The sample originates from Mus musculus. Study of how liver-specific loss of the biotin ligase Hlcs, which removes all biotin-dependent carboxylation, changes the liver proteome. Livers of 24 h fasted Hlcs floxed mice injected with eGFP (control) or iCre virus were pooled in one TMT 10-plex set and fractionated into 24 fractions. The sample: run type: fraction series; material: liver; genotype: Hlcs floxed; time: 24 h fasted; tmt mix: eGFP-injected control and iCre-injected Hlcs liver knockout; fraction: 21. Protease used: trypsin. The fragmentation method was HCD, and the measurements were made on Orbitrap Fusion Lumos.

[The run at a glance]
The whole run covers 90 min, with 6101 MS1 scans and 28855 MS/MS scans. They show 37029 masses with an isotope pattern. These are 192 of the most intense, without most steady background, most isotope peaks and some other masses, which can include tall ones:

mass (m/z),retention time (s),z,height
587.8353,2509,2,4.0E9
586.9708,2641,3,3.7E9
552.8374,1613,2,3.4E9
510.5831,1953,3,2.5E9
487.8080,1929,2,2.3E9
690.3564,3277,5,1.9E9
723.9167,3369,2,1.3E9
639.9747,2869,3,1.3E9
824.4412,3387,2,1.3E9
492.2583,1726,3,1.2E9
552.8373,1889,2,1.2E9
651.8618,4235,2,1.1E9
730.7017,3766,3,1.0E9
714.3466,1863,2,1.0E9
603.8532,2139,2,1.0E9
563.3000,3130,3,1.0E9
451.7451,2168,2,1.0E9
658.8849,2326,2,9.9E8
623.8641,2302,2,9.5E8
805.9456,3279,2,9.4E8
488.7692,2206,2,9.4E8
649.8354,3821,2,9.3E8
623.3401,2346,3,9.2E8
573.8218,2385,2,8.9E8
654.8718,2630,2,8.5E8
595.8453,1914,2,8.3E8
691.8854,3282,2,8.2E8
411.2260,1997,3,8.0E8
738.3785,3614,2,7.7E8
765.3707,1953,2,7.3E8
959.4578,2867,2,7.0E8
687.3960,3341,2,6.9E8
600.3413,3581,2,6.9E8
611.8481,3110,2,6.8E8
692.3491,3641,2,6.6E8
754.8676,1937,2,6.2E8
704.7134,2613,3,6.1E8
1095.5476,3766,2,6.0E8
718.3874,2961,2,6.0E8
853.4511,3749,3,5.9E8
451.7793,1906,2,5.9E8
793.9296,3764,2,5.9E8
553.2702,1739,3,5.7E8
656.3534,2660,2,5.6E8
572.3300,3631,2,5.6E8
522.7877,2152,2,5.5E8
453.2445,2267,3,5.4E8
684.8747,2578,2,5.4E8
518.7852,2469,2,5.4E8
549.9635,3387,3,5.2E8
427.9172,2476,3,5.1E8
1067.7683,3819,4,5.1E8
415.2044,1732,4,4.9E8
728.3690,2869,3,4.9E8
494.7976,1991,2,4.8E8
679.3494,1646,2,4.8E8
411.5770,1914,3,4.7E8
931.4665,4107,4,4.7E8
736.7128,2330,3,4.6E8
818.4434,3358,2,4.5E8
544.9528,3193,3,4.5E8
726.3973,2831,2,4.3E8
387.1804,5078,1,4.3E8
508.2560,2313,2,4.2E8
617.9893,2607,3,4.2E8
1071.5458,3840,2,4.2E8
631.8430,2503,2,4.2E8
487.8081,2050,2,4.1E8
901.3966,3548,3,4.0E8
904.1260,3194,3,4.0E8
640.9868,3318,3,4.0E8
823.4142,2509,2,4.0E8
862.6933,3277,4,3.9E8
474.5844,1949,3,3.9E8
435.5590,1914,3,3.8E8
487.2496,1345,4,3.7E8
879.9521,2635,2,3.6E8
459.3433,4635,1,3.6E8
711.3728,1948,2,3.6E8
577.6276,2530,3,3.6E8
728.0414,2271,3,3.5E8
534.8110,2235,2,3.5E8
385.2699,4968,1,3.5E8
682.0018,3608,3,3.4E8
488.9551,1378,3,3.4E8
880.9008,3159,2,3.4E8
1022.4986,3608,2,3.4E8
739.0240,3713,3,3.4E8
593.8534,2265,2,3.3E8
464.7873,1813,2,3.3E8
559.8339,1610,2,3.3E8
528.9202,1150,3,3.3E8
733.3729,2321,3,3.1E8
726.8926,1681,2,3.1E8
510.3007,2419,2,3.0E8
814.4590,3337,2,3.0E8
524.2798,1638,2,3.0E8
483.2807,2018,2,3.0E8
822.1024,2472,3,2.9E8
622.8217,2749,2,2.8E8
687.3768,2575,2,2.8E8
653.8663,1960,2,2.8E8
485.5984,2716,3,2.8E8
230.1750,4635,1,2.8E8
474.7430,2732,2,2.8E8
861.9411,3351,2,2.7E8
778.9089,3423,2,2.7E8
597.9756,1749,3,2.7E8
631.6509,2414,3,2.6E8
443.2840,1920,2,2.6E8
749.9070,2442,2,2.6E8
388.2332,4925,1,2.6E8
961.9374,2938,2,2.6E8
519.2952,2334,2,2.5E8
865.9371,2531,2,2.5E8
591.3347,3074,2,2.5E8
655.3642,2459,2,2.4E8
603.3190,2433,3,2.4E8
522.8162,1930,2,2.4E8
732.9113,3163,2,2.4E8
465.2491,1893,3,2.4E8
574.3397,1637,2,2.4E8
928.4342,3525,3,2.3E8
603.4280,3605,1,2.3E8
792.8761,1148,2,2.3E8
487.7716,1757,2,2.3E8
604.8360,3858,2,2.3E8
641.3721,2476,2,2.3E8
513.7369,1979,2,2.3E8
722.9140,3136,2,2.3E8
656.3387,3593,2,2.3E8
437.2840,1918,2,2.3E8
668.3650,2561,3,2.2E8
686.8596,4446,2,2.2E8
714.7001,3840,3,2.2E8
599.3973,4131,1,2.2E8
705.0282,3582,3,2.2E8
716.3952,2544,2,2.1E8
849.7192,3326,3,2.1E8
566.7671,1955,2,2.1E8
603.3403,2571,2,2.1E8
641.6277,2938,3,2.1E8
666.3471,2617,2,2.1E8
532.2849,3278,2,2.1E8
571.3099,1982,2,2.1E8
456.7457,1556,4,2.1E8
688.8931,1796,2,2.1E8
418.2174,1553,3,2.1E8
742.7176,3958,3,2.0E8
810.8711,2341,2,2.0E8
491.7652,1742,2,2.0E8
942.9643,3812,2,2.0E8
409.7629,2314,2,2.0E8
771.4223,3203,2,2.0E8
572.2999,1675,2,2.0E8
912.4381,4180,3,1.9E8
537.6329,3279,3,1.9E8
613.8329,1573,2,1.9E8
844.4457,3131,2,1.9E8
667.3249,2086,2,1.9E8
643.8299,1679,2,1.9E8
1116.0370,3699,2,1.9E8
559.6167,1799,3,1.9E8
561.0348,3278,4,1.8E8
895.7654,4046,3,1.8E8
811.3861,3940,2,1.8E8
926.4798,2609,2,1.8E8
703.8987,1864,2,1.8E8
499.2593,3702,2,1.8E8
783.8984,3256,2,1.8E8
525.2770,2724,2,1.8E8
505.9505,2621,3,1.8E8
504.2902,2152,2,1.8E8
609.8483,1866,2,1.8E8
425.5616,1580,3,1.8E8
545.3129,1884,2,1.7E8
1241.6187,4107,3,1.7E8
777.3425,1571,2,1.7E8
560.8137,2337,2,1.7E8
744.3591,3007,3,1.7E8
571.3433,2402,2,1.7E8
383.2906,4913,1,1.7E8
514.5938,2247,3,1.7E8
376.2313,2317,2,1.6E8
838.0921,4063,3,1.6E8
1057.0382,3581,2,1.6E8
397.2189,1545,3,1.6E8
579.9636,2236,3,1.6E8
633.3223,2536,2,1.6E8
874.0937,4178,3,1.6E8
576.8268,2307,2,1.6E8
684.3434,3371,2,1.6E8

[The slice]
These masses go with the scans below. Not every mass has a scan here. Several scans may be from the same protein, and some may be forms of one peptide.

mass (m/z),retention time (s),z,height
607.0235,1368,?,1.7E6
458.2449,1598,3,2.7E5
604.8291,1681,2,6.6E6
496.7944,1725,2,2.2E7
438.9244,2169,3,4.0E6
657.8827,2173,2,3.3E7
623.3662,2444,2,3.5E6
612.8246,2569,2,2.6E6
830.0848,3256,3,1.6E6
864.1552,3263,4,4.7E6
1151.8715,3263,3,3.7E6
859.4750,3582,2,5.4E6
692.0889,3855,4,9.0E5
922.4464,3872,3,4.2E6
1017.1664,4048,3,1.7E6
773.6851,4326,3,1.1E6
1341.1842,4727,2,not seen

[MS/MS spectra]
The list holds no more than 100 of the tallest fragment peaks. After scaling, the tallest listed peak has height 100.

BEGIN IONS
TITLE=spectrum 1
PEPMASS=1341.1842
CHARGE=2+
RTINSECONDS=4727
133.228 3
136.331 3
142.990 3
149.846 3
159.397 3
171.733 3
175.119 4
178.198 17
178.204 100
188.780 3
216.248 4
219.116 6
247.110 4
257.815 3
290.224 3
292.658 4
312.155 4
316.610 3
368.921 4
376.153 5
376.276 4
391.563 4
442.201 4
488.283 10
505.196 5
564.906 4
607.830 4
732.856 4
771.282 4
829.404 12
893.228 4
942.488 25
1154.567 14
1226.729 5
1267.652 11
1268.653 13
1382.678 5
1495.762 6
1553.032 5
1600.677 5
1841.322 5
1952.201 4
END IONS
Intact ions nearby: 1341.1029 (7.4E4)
Peptide: M[Oxidation]VEEIGVELAVLDLPDLPEDELAR, probability 0.90
Annotated peaks: 175.119 (y1 +R), 488.283 (y4 +ELA), 829.404 (y7 +PED), 942.488 (y8 +L), 1154.567 (y10 +PD), 1267.652 (y11 +L), 1382.678 (y12 +D), 1495.762 (y13 +L), 247.110 (b2 +M[Oxidation]V), 376.153 (b3 +E), 505.196 (b4 +E), 312.155 (b3-CH4SO), 219.116 (a2), 1268.653 (y11 isotope)

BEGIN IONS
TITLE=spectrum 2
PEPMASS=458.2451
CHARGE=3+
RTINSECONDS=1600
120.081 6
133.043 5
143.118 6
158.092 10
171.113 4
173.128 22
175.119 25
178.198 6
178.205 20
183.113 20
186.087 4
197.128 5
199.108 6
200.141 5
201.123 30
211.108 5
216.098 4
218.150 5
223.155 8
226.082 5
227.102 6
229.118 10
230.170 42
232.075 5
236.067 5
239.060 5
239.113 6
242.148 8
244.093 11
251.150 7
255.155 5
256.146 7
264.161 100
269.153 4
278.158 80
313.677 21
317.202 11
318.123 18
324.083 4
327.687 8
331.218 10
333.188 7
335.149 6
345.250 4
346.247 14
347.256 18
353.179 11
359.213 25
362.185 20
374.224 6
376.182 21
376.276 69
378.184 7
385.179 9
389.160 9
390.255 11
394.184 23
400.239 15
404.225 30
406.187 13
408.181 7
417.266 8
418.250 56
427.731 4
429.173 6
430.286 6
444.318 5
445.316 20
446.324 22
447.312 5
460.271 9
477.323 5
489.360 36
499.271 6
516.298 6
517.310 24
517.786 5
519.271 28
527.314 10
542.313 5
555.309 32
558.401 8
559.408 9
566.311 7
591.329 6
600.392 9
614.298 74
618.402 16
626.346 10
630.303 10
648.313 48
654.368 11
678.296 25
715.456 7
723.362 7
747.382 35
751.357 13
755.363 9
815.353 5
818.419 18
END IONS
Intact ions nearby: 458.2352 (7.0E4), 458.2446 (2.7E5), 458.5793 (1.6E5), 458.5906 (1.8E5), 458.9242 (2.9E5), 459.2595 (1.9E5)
Peptide: [TMT6plex]-STHAVELAC[Carbamidomethyl]R, probability 0.99
Annotated peaks: 175.119 (y1 +R), 335.149 (y2 +C[Carbamidomethyl]), 406.187 (y3 +A), 519.271 (y4 +L), 648.313 (y5 +E), 747.382 (y6 +V), 818.419 (y7 +A), 317.202 (b1 +[TMT6plex]-S), 418.250 (b2 +T), 555.309 (b3 +H), 278.158 (b3++), 626.346 (b4 +A), 313.677 (b4++), 427.731 (b6++ +VE), 158.092 (y1-NH3), 318.123 (y2-NH3), 389.160 (y3-NH3), 630.303 (y5-H2O), 400.239 (b2-H2O), 269.153 (b3-H2O++), 390.255 (a2), 527.314 (a3), 133.043 (imm C(cam)), 230.170 (cleaved tag)

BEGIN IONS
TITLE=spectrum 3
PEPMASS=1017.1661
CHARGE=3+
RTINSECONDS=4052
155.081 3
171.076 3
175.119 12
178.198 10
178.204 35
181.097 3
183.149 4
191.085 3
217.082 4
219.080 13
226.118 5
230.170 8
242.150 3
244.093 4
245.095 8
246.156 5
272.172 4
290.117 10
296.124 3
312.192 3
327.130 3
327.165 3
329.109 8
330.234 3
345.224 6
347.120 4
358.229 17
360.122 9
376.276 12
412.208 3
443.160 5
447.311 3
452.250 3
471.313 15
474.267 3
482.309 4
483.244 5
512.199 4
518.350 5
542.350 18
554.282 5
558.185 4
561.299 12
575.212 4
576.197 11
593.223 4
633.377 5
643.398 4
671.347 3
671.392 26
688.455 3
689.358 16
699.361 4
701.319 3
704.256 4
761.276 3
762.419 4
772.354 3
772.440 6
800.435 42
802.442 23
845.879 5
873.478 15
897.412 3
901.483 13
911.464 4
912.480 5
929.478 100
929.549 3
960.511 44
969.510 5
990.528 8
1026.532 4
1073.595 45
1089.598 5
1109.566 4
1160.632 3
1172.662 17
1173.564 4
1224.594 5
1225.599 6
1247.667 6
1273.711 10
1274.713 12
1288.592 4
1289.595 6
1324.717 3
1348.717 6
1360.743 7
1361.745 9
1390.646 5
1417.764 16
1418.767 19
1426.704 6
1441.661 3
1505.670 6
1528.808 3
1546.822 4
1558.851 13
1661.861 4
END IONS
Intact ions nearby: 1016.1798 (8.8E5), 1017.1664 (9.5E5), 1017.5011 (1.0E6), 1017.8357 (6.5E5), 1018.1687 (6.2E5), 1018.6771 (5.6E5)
Peptide: [TMT6plex]-QLAEEEPM[Oxidation]DTDQGSTVLSAIQSEVAR, probability 0.99
Annotated peaks: 175.119 (y1 +R), 246.156 (y2 +A), 345.224 (y3 +V), 474.267 (y4 +E), 561.299 (y5 +S), 689.358 (y6 +Q), 802.442 (y7 +I), 873.478 (y8 +A), 960.511 (y9 +S), 1073.595 (y10 +L), 1172.662 (y11 +V), 1273.711 (y12 +T), 1360.743 (y13 +S), 1417.764 (y14 +G), 358.229 (b1 +[TMT6plex]-Q), 471.313 (b2 +L), 542.350 (b3 +A), 671.392 (b4 +E), 800.435 (b5 +E), 929.478 (b6 +E), 1026.532 (b7 +P), 1173.564 (b8 +M[Oxidation]), 1288.592 (b9 +D), 671.347 (y6-H2O), 1528.808 (y15-NH3), 911.464 (b6-H2O), 1109.566 (b8-CH4SO), 1224.594 (b9-CH4SO), 330.234 (a1), 643.398 (a4), 772.440 (a5), 901.483 (a6), 217.082 (internal DT), 242.150 (internal IQ), 244.093 (internal DQ), 245.095 (internal PM[Oxidation]), 360.122 (internal PM[Oxidation]D), 576.197 (internal PM[Oxidation]DTD), 704.256 (internal PM[Oxidation]DTDQ), 230.170 (cleaved tag), 1225.599 (b9-CH4SO isotope), 1274.713 (y12 isotope), 1289.595 (b9 isotope), 1361.745 (y13 isotope), 1418.767 (y14 isotope)

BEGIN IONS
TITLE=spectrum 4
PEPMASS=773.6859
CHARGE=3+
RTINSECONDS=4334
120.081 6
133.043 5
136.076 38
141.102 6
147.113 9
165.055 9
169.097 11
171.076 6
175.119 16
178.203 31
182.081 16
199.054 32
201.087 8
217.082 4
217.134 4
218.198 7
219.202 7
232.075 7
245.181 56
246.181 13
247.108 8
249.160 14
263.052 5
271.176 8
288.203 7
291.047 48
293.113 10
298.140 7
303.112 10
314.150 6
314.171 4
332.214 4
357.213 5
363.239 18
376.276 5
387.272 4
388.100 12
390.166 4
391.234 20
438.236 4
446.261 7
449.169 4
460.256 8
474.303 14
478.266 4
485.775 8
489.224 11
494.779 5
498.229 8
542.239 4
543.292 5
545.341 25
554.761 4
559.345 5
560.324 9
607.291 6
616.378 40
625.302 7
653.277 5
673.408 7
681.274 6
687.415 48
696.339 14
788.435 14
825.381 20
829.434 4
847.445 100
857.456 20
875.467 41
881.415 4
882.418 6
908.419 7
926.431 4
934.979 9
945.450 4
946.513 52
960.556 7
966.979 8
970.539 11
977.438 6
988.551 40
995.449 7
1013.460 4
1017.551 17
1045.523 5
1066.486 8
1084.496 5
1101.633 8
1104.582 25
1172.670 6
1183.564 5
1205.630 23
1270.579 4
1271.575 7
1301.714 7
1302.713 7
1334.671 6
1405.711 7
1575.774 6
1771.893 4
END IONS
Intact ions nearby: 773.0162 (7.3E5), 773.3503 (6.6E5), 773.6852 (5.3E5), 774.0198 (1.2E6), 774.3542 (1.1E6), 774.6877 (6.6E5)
Peptide: no confident match

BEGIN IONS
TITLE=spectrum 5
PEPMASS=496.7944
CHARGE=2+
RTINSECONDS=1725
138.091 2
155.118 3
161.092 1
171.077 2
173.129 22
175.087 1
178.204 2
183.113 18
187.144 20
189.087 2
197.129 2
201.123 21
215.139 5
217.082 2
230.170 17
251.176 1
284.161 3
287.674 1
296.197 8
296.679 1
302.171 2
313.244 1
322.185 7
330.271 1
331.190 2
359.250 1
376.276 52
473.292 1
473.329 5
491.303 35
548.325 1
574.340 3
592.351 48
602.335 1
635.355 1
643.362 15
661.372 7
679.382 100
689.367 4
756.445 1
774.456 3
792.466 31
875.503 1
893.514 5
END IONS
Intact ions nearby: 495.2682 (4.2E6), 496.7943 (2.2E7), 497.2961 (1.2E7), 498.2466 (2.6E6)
Peptide: VTLSTDK[TMT6plex], probability 0.99
Annotated peaks: 376.276 (y1 +K[TMT6plex]), 491.303 (y2 +D), 592.351 (y3 +T), 679.382 (y4 +S), 792.466 (y5 +L), 893.514 (y6 +T), 201.123 (b2 +VT), 359.250 (y1-NH3), 473.292 (y2-H2O), 574.340 (y3-H2O), 661.372 (y4-H2O), 331.190 (y4-H2O++), 774.456 (y5-H2O), 875.503 (y6-H2O), 183.113 (b2-H2O), 296.197 (b3-H2O), 173.129 (a2), 161.092 (internal ST-CO), 171.077 (internal ST-H2O), 187.144 (internal TL-CO), 189.087 (internal ST), 197.129 (internal TL-H2O), 215.139 (internal TL), 217.082 (internal TD), 284.161 (internal TLS-H2O), 302.171 (internal TLS), 230.170 (cleaved tag)

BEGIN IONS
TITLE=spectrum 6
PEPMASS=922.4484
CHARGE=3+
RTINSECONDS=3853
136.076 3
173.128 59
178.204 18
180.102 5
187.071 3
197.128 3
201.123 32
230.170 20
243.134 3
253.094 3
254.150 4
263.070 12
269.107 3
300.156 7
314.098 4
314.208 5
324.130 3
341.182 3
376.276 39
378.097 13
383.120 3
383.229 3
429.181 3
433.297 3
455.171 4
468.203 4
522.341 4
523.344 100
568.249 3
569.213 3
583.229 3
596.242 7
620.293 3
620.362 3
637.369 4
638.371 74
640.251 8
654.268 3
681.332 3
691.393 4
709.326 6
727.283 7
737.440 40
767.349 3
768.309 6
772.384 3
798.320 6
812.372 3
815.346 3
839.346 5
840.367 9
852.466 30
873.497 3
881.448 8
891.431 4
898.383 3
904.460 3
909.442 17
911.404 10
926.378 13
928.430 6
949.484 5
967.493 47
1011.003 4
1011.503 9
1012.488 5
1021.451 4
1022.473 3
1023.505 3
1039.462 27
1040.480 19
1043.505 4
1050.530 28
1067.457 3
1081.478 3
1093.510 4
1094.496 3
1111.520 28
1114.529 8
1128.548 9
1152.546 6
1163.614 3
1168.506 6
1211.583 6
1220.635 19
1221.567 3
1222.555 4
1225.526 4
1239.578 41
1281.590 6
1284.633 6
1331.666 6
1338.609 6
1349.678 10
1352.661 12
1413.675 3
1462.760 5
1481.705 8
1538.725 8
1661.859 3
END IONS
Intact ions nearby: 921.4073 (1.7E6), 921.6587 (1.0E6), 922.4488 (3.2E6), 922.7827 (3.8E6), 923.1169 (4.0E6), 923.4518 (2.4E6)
Peptide: TVLSANADHMAQIEGLM[Oxidation]DDVDFK[TMT6plex], probability 0.99
Annotated peaks: 376.276 (y1 +K[TMT6plex]), 523.344 (y2 +F), 638.371 (y3 +D), 737.440 (y4 +V), 852.466 (y5 +D), 967.493 (y6 +D), 1114.529 (y7 +M[Oxidation]), 1284.633 (y9 +GL), 1413.675 (y10 +E), 201.123 (b2 +TV), 314.208 (b3 +L), 772.384 (b8), 909.442 (b9 +H), 1040.480 (b10 +M), 1111.520 (b11 +A), 1239.578 (b12 +Q), 620.293 (b12++), 1352.661 (b13 +I), 1481.705 (b14 +E), 1538.725 (b15 +G), 620.362 (y3-H2O), 949.484 (y6-H2O), 1050.530 (y7-CH4SO), 1163.614 (y8-CH4SO), 1220.635 (y9-CH4SO), 1349.678 (y10-CH4SO), 1462.760 (y11-CH4SO), 1661.859 (y13-CH4SO), 383.229 (b4-H2O), 891.431 (b9-H2O), 1022.473 (b10-H2O), 1093.510 (b11-H2O), 1094.496 (b11-NH3), 1221.567 (b12-H2O), 1222.555 (b12-NH3), 173.128 (a2), 881.448 (a9), 1012.488 (a10), 1211.583 (a12), 187.071 (internal AD), 243.134 (internal IE), 253.094 (internal DH), 263.070 (internal M[Oxidation]D), 269.107 (internal HM), 300.156 (internal IEG), 324.130 (internal ADH), 378.097 (internal M[Oxidation]DD), 455.171 (internal ADHM), 468.203 (internal HMAQ), 230.170 (cleaved tag)

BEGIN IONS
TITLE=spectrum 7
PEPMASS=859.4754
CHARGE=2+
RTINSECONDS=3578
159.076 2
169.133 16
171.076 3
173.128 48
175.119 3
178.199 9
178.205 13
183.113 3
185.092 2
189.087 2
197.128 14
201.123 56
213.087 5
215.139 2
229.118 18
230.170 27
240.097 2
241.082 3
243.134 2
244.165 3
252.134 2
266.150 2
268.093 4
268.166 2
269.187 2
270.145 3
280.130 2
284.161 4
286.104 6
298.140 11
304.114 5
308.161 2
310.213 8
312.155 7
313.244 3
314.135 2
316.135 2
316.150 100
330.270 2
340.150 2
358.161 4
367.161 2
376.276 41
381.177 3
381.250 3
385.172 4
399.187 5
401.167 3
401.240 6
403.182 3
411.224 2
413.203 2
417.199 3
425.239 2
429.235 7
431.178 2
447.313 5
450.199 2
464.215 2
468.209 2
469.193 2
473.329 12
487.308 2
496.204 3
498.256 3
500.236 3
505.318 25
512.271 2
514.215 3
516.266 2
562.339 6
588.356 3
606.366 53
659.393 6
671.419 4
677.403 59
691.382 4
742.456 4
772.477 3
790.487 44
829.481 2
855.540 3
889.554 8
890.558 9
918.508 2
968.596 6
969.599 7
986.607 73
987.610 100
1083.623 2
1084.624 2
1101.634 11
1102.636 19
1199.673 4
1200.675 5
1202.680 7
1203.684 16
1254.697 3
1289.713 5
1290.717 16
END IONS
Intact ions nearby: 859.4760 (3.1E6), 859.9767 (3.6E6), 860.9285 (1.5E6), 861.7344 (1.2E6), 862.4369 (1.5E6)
Peptide: SLDLSTDPVLATEK[TMT6plex], probability 0.99
Annotated peaks: 376.276 (y1 +K[TMT6plex]), 505.318 (y2 +E), 606.366 (y3 +T), 677.403 (y4 +A), 790.487 (y5 +L), 889.554 (y6 +V), 986.607 (y7 +P), 1101.634 (y8 +D), 1202.680 (y9 +T), 1289.713 (y10 +S), 201.123 (b2 +SL), 316.150 (b3 +D), 429.235 (b4 +L), 516.266 (b5 +S), 487.308 (y2-H2O), 588.356 (y3-H2O), 659.393 (y4-H2O), 772.477 (y5-H2O), 968.596 (y7-H2O), 1083.623 (y8-H2O), 183.113 (b2-H2O), 298.140 (b3-H2O), 411.224 (b4-H2O), 498.256 (b5-H2O), 173.128 (a2), 401.240 (a4), 169.133 (internal PV-CO), 171.076 (internal ST-H2O), 185.092 (internal DP-CO), 189.087 (internal ST), 197.128 (internal PV), 213.087 (internal DP), 229.118 (internal LD), 286.104 (internal STD-H2O), 304.114 (internal STD), 310.213 (internal PVL), 312.155 (internal DPV), 314.135 (internal TDP), 381.250 (internal PVLA), 401.167 (internal STDP), 413.203 (internal TDPV), 417.199 (internal DLST), 425.239 (internal DPVL), 230.170 (cleaved tag), 890.558 (y6 isotope), 969.599 (y7-H2O isotope), 1084.624 (y8-H2O isotope)

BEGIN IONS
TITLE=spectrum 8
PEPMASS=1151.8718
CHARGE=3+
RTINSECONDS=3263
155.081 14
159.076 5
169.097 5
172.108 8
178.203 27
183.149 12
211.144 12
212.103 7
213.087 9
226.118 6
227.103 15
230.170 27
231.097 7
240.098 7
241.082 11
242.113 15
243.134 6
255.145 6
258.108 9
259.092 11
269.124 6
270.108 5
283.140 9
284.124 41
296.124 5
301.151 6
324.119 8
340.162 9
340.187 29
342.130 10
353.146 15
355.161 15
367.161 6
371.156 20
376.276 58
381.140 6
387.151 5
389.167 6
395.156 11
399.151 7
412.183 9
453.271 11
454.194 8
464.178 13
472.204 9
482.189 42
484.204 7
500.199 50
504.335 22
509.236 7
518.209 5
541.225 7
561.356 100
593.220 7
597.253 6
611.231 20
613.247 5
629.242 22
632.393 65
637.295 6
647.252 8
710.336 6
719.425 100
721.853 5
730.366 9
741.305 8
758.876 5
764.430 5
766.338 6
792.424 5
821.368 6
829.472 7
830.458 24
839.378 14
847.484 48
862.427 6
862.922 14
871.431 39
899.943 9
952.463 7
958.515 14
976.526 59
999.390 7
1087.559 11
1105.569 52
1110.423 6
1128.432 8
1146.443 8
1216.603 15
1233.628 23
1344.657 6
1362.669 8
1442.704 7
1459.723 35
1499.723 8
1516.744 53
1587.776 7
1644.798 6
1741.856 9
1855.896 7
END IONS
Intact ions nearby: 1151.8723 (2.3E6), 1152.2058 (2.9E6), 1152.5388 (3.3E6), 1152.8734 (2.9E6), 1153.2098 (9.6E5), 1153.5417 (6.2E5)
Peptide: EETGTEPADSEPLELGGPGAGPEQEEQSAGQK[TMT6plex], probability 0.99
Annotated peaks: 376.276 (y1 +K[TMT6plex]), 504.335 (y2 +Q), 561.356 (y3 +G), 632.393 (y4 +A), 719.425 (y5 +S), 847.484 (y6 +Q), 976.526 (y7 +E), 1105.569 (y8 +E), 1233.628 (y9 +Q), 1362.669 (y10 +E), 1459.723 (y11 +P), 730.366 (y11++), 1516.744 (y12 +G), 758.876 (y12++), 1587.776 (y13 +A), 1644.798 (y14 +G), 1741.856 (y15 +P), 871.431 (y15++), 899.943 (y16++ +G), 1855.896 (y17 +G), 259.092 (b2 +EE), 518.209 (b5 +TGT), 647.252 (b6 +E), 1146.443 (b11), 829.472 (y6-H2O), 830.458 (y6-NH3), 958.515 (y7-H2O), 1087.559 (y8-H2O), 1216.603 (y9-NH3), 1344.657 (y10-H2O), 1442.704 (y11-NH3), 721.853 (y11-NH3++), 1499.723 (y12-NH3), 862.427 (y15-H2O++), 862.922 (y15-NH3++), 241.082 (b2-H2O), 342.130 (b3-H2O), 399.151 (b4-H2O), 500.199 (b5-H2O), 629.242 (b6-H2O), 999.390 (b10-H2O), 1128.432 (b11-H2O), 231.097 (a2), 155.081 (internal GP), 159.076 (internal TG), 169.097 (internal PA), 183.149 (internal PL-CO), 211.144 (internal PL), 212.103 (internal GGP), 226.118 (internal PGA), 227.103 (internal EP), 240.098 (internal EQ-H2O), 243.134 (internal LE), 258.108 (internal EQ), 269.124 (internal GGPG), 283.140 (internal GPGA), 284.124 (internal PAD), 340.187 (internal EPL), 355.161 (internal PEQ), 371.156 (internal PADS), 387.151 (internal EQE), 389.167 (internal ETGT), 412.183 (internal GPEQ), 453.271 (internal PLEL), 484.204 (internal PEQE), 509.236 (internal PGAGPE), 597.253 (internal PADSEP), 613.247 (internal PEQEE), 741.305 (internal PEQEEQ), 230.170 (cleaved tag)

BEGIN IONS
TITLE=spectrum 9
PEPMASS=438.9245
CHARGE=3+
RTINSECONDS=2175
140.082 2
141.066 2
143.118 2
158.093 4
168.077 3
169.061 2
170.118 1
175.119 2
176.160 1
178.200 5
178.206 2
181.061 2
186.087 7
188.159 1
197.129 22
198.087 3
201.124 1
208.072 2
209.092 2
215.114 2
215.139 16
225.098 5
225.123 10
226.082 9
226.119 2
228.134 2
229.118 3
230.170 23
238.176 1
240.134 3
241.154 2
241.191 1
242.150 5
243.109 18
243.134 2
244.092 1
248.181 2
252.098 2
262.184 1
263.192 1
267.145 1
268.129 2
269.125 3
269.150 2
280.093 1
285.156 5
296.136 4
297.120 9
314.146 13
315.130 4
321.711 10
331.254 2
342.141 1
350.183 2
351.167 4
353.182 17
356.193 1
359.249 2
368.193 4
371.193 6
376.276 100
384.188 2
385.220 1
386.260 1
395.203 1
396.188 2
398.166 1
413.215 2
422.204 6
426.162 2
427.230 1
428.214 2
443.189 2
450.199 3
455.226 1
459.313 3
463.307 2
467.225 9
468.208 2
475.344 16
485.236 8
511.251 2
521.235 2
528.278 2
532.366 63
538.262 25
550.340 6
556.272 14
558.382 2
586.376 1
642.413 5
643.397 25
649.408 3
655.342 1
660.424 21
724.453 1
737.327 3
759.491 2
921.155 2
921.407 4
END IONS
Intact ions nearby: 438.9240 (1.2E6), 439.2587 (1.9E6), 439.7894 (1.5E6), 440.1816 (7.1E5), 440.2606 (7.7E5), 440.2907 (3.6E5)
Peptide: EIQNAVQGVK[TMT6plex], probability 0.99
Annotated peaks: 376.276 (y1 +K[TMT6plex]), 475.344 (y2 +V), 238.176 (y2++), 532.366 (y3 +G), 660.424 (y4 +Q), 759.491 (y5 +V), 243.134 (b2 +EI), 371.193 (b3 +Q), 485.236 (b4 +N), 556.272 (b5 +A), 655.342 (b6 +V), 359.249 (y1-NH3), 642.413 (y4-H2O), 643.397 (y4-NH3), 225.123 (b2-H2O), 353.182 (b3-H2O), 467.225 (b4-H2O), 468.208 (b4-NH3), 538.262 (b5-H2O), 215.139 (a2), 528.278 (a5), 158.093 (internal NA-CO), 186.087 (internal NA), 215.114 (internal QN-CO), 228.134 (internal VQ), 242.150 (internal IQ), 243.109 (internal QN), 285.156 (internal NAV), 314.146 (internal QNA), 356.193 (internal IQN), 413.215 (internal QNAV), 427.230 (internal IQNA), 230.170 (cleaved tag)

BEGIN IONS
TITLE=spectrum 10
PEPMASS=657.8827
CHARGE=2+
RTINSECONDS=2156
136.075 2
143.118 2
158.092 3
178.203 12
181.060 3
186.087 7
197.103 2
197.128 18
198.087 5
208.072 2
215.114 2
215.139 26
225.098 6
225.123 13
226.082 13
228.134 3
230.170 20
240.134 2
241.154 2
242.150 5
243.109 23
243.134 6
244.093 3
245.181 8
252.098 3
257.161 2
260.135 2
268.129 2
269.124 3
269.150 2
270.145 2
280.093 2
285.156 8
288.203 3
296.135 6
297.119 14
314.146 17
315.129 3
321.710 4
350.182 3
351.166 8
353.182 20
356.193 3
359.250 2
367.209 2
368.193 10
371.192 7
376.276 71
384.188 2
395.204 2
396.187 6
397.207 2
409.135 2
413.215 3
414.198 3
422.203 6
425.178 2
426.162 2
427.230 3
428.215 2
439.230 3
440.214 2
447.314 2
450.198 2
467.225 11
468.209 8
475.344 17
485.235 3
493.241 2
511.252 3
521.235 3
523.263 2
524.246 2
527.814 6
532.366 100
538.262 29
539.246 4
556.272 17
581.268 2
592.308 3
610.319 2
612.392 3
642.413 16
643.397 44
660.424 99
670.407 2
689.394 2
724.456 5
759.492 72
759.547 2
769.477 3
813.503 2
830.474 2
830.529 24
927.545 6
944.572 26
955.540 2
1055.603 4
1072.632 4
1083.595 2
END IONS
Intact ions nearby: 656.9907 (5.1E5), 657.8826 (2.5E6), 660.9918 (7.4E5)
Same neutral mass as scan 9, at another charge and at about the same time. The peaks in common include that scan's b3, b4, b5, y1, y2, y3, y4 and y5.
Peptide: EIQNAVQGVK[TMT6plex], probability 0.99
Annotated peaks: 376.276 (y1 +K[TMT6plex]), 475.344 (y2 +V), 532.366 (y3 +G), 660.424 (y4 +Q), 759.492 (y5 +V), 830.529 (y6 +A), 944.572 (y7 +N), 1072.632 (y8 +Q), 243.134 (b2 +EI), 371.192 (b3 +Q), 485.235 (b4 +N), 556.272 (b5 +A), 359.250 (y1-NH3), 642.413 (y4-H2O), 643.397 (y4-NH3), 813.503 (y6-NH3), 927.545 (y7-NH3), 1055.603 (y8-NH3), 225.123 (b2-H2O), 353.182 (b3-H2O), 467.225 (b4-H2O), 468.209 (b4-NH3), 538.262 (b5-H2O), 539.246 (b5-NH3), 215.139 (a2), 158.092 (internal NA-CO), 186.087 (internal NA), 215.114 (internal QN-CO), 228.134 (internal VQ), 242.150 (internal IQ), 243.109 (internal QN), 285.156 (internal NAV), 314.146 (internal QNA), 356.193 (internal IQN), 413.215 (internal QNAV), 427.230 (internal IQNA), 230.170 (cleaved tag)

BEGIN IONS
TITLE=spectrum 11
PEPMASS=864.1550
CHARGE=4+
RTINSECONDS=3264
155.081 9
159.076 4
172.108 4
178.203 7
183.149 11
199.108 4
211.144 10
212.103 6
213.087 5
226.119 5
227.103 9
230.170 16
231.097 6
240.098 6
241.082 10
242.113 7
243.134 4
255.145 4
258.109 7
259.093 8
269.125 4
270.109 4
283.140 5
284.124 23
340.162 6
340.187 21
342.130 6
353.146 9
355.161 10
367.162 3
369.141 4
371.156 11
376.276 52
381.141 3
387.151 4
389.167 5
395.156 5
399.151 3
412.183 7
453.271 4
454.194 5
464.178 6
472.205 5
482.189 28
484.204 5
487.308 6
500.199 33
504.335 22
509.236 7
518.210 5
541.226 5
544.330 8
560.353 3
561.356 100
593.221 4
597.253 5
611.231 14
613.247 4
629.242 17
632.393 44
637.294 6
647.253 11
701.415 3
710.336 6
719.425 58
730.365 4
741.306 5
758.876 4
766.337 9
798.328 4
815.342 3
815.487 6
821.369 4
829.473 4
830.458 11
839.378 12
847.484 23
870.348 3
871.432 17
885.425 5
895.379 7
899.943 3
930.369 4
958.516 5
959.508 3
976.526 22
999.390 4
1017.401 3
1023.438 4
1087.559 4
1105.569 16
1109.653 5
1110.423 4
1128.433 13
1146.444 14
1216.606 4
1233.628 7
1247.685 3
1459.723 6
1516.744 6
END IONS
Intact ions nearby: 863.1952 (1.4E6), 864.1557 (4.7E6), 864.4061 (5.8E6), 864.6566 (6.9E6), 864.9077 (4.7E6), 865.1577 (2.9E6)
Same neutral mass as scan 8, in a different charge state and at about the same time. The peaks in common include scan 8's y8, y9, y11, y11++, y12, y12++, y15++ and y16++.
Peptide: EETGTEPADSEPLELGGPGAGPEQEEQSAGQK[TMT6plex], probability 0.99
Annotated peaks: 376.276 (y1 +K[TMT6plex]), 504.335 (y2 +Q), 561.356 (y3 +G), 632.393 (y4 +A), 719.425 (y5 +S), 847.484 (y6 +Q), 976.526 (y7 +E), 1105.569 (y8 +E), 1233.628 (y9 +Q), 1459.723 (y11 +PE), 730.365 (y11++), 1516.744 (y12 +G), 758.876 (y12++), 871.432 (y15++ +PGA), 899.943 (y16++ +G), 259.093 (b2 +EE), 518.210 (b5 +TGT), 647.253 (b6 +E), 815.342 (b8 +PA), 930.369 (b9 +D), 1017.401 (b10 +S), 1146.444 (b11 +E), 487.308 (y2-NH3), 544.330 (y3-NH3), 701.415 (y5-H2O), 829.473 (y6-H2O), 830.458 (y6-NH3), 958.516 (y7-H2O), 959.508 (y7-NH3), 1087.559 (y8-H2O), 1216.606 (y9-NH3), 241.082 (b2-H2O), 342.130 (b3-H2O), 399.151 (b4-H2O), 500.199 (b5-H2O), 629.242 (b6-H2O), 999.390 (b10-H2O), 1128.433 (b11-H2O), 231.097 (a2), 155.081 (internal GP), 159.076 (internal TG), 183.149 (internal PL-CO), 199.108 (internal EP-CO), 211.144 (internal PL), 212.103 (internal GGP), 226.119 (internal PGA), 227.103 (internal EP), 240.098 (internal EQ-H2O), 243.134 (internal LE), 258.109 (internal EQ), 269.125 (internal GGPG), 283.140 (internal GPGA), 284.124 (internal PAD), 340.187 (internal EPL), 355.161 (internal PEQ), 369.141 (internal EQE-H2O), 371.156 (internal PADS), 387.151 (internal EQE), 389.167 (internal ETGT), 412.183 (internal GPEQ), 453.271 (internal PLEL), 484.204 (internal PEQE), 509.236 (internal PGAGPE), 597.253 (internal PADSEP), 613.247 (internal PEQEE), 741.306 (internal PEQEEQ), 230.170 (cleaved tag)

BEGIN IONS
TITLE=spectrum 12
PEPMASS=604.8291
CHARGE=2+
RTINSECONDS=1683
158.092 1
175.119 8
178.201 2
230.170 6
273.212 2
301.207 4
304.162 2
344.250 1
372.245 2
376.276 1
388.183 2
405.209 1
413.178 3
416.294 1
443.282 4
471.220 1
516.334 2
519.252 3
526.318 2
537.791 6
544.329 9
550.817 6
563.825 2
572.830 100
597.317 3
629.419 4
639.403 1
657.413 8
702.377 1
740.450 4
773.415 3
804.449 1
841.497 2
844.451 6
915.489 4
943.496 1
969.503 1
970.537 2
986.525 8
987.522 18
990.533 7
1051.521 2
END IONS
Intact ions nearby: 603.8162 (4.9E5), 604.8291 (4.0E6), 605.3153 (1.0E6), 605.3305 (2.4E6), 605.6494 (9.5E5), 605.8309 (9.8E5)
Peptide: [TMT6plex]-AAATLM[Oxidation]TER, probability 0.99
Annotated peaks: 175.119 (y1 +R), 304.162 (y2 +E), 405.209 (y3 +T), 301.207 (b1 +[TMT6plex]-A), 372.245 (b2 +A), 443.282 (b3 +A), 544.329 (b4 +T), 657.413 (b5 +L), 804.449 (b6 +M[Oxidation]), 158.092 (y1-NH3), 388.183 (y3-NH3), 702.377 (y6-CH4SO), 773.415 (y7-CH4SO), 844.451 (y8-CH4SO), 526.318 (b4-H2O), 639.403 (b5-H2O), 740.450 (b6-CH4SO), 841.497 (b7-CH4SO), 970.537 (b8-CH4SO), 273.212 (a1), 344.250 (a2), 516.334 (a4), 629.419 (a5), 572.830 (precursor-CH4SO++), 230.170 (cleaved tag)

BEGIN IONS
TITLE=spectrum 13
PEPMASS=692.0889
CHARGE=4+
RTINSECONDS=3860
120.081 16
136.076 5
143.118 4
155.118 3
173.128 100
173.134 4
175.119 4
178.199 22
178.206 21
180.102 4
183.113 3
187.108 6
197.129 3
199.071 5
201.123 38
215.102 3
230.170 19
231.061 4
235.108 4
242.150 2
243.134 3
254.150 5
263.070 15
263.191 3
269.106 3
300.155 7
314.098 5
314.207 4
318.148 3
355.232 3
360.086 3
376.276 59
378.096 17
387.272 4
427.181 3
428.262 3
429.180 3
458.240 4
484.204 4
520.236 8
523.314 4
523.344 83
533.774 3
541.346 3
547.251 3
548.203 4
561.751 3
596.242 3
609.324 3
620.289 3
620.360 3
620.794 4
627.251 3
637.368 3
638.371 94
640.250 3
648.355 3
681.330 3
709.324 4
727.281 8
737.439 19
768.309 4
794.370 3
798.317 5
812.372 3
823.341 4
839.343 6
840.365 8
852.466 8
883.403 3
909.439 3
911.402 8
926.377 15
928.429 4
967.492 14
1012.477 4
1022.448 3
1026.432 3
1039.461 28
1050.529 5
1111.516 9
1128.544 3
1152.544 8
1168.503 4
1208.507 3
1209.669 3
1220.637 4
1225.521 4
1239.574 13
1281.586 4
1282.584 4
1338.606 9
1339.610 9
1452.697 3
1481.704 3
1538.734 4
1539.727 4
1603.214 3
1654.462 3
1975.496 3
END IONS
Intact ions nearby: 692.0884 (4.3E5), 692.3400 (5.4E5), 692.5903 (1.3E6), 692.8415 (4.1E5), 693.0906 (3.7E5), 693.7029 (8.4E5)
Same neutral mass as scan 6, in a different charge state and at about the same time. Shared peaks include that scan's b14, b15, y1, y2, y3, y4, y5 and y6.
Peptide: TVLSANADHMAQIEGLM[Oxidation]DDVDFK[TMT6plex], probability 0.99
Annotated peaks: 376.276 (y1 +K[TMT6plex]), 523.344 (y2 +F), 638.371 (y3 +D), 737.439 (y4 +V), 852.466 (y5 +D), 967.492 (y6 +D), 201.123 (b2 +TV), 314.207 (b3 +L), 909.439 (b9), 1111.516 (b11 +MA), 1239.574 (b12 +Q), 620.289 (b12++), 1481.704 (b14 +IE), 1538.734 (b15 +G), 620.360 (y3-H2O), 1050.529 (y7-CH4SO), 1220.637 (y9-CH4SO), 183.113 (b2-H2O), 173.128 (a2), 187.108 (internal DV-CO), 215.102 (internal DV), 231.061 (internal DD), 242.150 (internal QI), 243.134 (internal IE), 263.070 (internal M[Oxidation]D), 269.106 (internal HM), 300.155 (internal IEG), 318.148 (internal GLM[Oxidation]), 378.096 (internal M[Oxidation]DD), 120.081 (imm F), 230.170 (cleaved tag), 620.794 (b12++ isotope), 1539.727 (b15 isotope)

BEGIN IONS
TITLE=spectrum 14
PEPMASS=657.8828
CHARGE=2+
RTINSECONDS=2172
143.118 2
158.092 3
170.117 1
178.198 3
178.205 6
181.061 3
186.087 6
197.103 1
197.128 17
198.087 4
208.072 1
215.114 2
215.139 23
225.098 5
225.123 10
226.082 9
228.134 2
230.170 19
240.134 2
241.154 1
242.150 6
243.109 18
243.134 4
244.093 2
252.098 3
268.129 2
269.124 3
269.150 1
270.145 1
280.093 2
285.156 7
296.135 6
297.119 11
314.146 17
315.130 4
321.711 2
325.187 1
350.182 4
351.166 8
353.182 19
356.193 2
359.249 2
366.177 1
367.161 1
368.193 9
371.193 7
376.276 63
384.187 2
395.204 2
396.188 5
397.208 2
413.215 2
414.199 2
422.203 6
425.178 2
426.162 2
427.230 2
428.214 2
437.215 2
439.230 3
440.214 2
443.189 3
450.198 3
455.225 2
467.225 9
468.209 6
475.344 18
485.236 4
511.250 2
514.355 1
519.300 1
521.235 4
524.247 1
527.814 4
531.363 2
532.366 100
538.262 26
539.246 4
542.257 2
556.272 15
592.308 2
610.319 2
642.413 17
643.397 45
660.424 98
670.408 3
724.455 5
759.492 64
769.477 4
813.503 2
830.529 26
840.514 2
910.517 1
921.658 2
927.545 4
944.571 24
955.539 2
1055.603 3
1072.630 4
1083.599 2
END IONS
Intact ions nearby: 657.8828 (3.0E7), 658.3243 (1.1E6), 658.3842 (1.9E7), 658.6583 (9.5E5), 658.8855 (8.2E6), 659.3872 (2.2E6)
Same precursor as scan 10 and at about the same time. The peaks in common include that scan's y1, y2, y3, y4, y5, y6, y7 and y8.
Peptide: EIQNAVQGVK[TMT6plex], probability 0.99
Annotated peaks: 376.276 (y1 +K[TMT6plex]), 475.344 (y2 +V), 532.366 (y3 +G), 660.424 (y4 +Q), 759.492 (y5 +V), 830.529 (y6 +A), 944.571 (y7 +N), 1072.630 (y8 +Q), 243.134 (b2 +EI), 371.193 (b3 +Q), 485.236 (b4 +N), 556.272 (b5 +A), 359.249 (y1-NH3), 514.355 (y3-H2O), 642.413 (y4-H2O), 643.397 (y4-NH3), 813.503 (y6-NH3), 927.545 (y7-NH3), 1055.603 (y8-NH3), 225.123 (b2-H2O), 353.182 (b3-H2O), 467.225 (b4-H2O), 468.209 (b4-NH3), 538.262 (b5-H2O), 539.246 (b5-NH3), 215.139 (a2), 158.092 (internal NA-CO), 186.087 (internal NA), 215.114 (internal QN-CO), 228.134 (internal VQ), 242.150 (internal IQ), 243.109 (internal QN), 285.156 (internal NAV), 314.146 (internal QNA), 356.193 (internal IQN), 413.215 (internal QNAV), 427.230 (internal IQNA), 230.170 (cleaved tag)

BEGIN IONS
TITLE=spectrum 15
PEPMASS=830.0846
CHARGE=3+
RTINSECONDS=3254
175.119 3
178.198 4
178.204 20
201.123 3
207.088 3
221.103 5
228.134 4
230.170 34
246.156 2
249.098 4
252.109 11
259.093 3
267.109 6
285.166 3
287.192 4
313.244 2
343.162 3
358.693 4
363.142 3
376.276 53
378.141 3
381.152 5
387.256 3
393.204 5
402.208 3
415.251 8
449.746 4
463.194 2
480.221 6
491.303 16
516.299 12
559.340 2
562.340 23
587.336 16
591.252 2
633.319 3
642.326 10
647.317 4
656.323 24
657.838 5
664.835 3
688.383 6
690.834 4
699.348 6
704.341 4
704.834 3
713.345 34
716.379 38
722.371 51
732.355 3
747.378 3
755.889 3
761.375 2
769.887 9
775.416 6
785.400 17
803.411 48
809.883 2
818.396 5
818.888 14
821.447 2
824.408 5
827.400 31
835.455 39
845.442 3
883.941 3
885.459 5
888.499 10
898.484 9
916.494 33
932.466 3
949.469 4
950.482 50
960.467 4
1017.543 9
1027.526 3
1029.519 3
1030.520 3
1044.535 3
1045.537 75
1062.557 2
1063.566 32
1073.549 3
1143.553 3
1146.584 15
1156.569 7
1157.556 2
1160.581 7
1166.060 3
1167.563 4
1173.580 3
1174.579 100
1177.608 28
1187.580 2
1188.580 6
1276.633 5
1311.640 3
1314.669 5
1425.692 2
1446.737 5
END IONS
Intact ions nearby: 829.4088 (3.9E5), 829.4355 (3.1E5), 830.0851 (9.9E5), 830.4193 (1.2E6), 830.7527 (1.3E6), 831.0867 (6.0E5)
Peptide: [TMT6plex]-GQTAESLEEHNLDIC[Carbamidomethyl]ADK[TMT6plex], probability 0.99
Annotated peaks: 376.276 (y1 +K[TMT6plex]), 491.303 (y2 +D), 246.156 (y2++), 562.340 (y3 +A), 722.371 (y4 +C[Carbamidomethyl]), 835.455 (y5 +I), 950.482 (y6 +D), 1063.566 (y7 +L), 1177.608 (y8 +N), 1314.669 (y9 +H), 657.838 (y9++), 287.192 (b1 +[TMT6plex]-G), 415.251 (b2 +Q), 516.299 (b3 +T), 587.336 (b4 +A), 716.379 (b5 +E), 803.411 (b6 +S), 916.494 (b7 +L), 1045.537 (b8 +E), 1174.579 (b9 +E), 1311.640 (b10 +H), 656.323 (b10++), 1425.692 (b11 +N), 713.345 (b11++), 769.887 (b12++ +L), 827.400 (b13++ +D), 883.941 (b14++ +I), 932.466 (y6-H2O), 1160.581 (y8-NH3), 699.348 (b5-NH3), 785.400 (b6-H2O), 898.484 (b7-H2O), 1027.526 (b8-H2O), 1156.569 (b9-H2O), 1157.556 (b9-NH3), 647.317 (b10-H2O++), 704.341 (b11-H2O++), 704.834 (b11-NH3++), 761.375 (b12-NH3++), 818.396 (b13-H2O++), 818.888 (b13-NH3++), 387.256 (a2), 559.340 (a4), 688.383 (a5), 775.416 (a6), 888.499 (a7), 1017.543 (a8), 1146.584 (a9), 824.408 (precursor-NH3+++), 201.123 (internal SL), 228.134 (internal NL), 249.098 (internal EH-H2O), 252.109 (internal HN), 259.093 (internal EE), 267.109 (internal EH), 343.162 (internal NLD), 363.142 (internal EHN-H2O), 381.152 (internal EHN), 480.221 (internal HNLD), 230.170 (cleaved tag)

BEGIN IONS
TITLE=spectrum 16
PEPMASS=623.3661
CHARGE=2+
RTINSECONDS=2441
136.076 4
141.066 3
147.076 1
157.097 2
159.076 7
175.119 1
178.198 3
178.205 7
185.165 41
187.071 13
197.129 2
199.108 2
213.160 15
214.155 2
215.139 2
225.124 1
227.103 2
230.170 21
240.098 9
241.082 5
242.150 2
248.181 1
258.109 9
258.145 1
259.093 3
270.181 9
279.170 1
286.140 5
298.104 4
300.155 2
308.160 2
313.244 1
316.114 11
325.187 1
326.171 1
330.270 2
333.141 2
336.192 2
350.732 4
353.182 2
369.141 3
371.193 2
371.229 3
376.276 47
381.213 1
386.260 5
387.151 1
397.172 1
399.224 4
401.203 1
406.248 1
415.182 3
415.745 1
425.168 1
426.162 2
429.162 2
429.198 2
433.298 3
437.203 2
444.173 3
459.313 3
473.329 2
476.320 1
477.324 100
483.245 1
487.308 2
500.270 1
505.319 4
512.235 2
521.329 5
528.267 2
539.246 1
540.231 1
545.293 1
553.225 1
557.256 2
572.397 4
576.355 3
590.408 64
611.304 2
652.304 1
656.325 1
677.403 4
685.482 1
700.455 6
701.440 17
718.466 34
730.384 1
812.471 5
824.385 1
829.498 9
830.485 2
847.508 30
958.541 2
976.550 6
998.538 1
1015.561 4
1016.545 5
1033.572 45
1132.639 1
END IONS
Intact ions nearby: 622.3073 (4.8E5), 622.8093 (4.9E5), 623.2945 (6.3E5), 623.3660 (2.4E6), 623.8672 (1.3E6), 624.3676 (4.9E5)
Peptide: LVGEEQLTK[TMT6plex], probability 0.99
Annotated peaks: 376.276 (y1 +K[TMT6plex]), 477.324 (y2 +T), 590.408 (y3 +L), 718.466 (y4 +Q), 847.508 (y5 +E), 976.550 (y6 +E), 1033.572 (y7 +G), 1132.639 (y8 +V), 213.160 (b2 +LV), 270.181 (b3 +G), 399.224 (b4 +E), 528.267 (b5 +E), 656.325 (b6 +Q), 459.313 (y2-H2O), 572.397 (y3-H2O), 700.455 (y4-H2O), 701.440 (y4-NH3), 350.732 (y4-H2O++), 829.498 (y5-H2O), 830.485 (y5-NH3), 415.745 (y5-NH3++), 958.541 (y6-H2O), 1015.561 (y7-H2O), 1016.545 (y7-NH3), 381.213 (b4-H2O), 185.165 (a2), 371.229 (a4), 500.270 (a5), 157.097 (internal VG), 159.076 (internal GE-CO), 187.071 (internal GE), 197.129 (internal LT-H2O), 214.155 (internal QL-CO), 215.139 (internal LT), 240.098 (internal EQ-H2O), 241.082 (internal EE-H2O), 242.150 (internal QL), 258.109 (internal EQ), 259.093 (internal EE), 286.140 (internal VGE), 298.104 (internal GEE-H2O), 316.114 (internal GEE), 353.182 (internal EQL-H2O), 369.141 (internal EEQ-H2O), 371.193 (internal EQL), 387.151 (internal EEQ), 415.182 (internal VGEE), 444.173 (internal GEEQ), 230.170 (cleaved tag)

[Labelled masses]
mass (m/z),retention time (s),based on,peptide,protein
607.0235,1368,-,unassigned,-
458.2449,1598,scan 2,[TMT6plex]-STHAVELAC[Carbamidomethyl]R,Atxn10
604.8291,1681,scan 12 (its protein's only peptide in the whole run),[TMT6plex]-AAATLM[Oxidation]TER,Slc4a1 (rests on one peptide)
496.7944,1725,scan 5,VTLSTDK[TMT6plex],Iars1
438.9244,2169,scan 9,EIQNAVQGVK[TMT6plex],Clu
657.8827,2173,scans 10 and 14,EIQNAVQGVK[TMT6plex],Clu
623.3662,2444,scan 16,LVGEEQLTK[TMT6plex],Atxn10
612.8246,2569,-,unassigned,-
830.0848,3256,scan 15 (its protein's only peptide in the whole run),[TMT6plex]-GQTAESLEEHNLDIC[Carbamidomethyl]ADK[TMT6plex],Cybb (rests on one peptide)
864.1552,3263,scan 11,EETGTEPADSEPLELGGPGAGPEQEEQSAGQK[TMT6plex],Hyou1
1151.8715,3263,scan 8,EETGTEPADSEPLELGGPGAGPEQEEQSAGQK[TMT6plex],Hyou1
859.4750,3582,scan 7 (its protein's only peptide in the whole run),SLDLSTDPVLATEK[TMT6plex],Agt (rests on one peptide)
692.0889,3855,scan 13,TVLSANADHMAQIEGLM[Oxidation]DDVDFK[TMT6plex],Hyou1
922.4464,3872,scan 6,TVLSANADHMAQIEGLM[Oxidation]DDVDFK[TMT6plex],Hyou1
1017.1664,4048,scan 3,[TMT6plex]-QLAEEEPM[Oxidation]DTDQGSTVLSAIQSEVAR,Uchl5
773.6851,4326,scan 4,unassigned,-
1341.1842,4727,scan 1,M[Oxidation]VEEIGVELAVLDLPDLPEDELAR,Hyou1

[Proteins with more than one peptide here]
- Scans 1, 6, 8, 11 and 13: 3 peptides of Hypoxia up-regulated protein 1 (Hyou1, Q9JKR6). These scans cover residues 318-340, 695-718 and 960-991 of its 999 residues.
- Scans 2 and 16: 2 peptides of Ataxin-10 (Atxn10, P28658). These scans cover residues 57-66 and 254-262 of its 475 residues.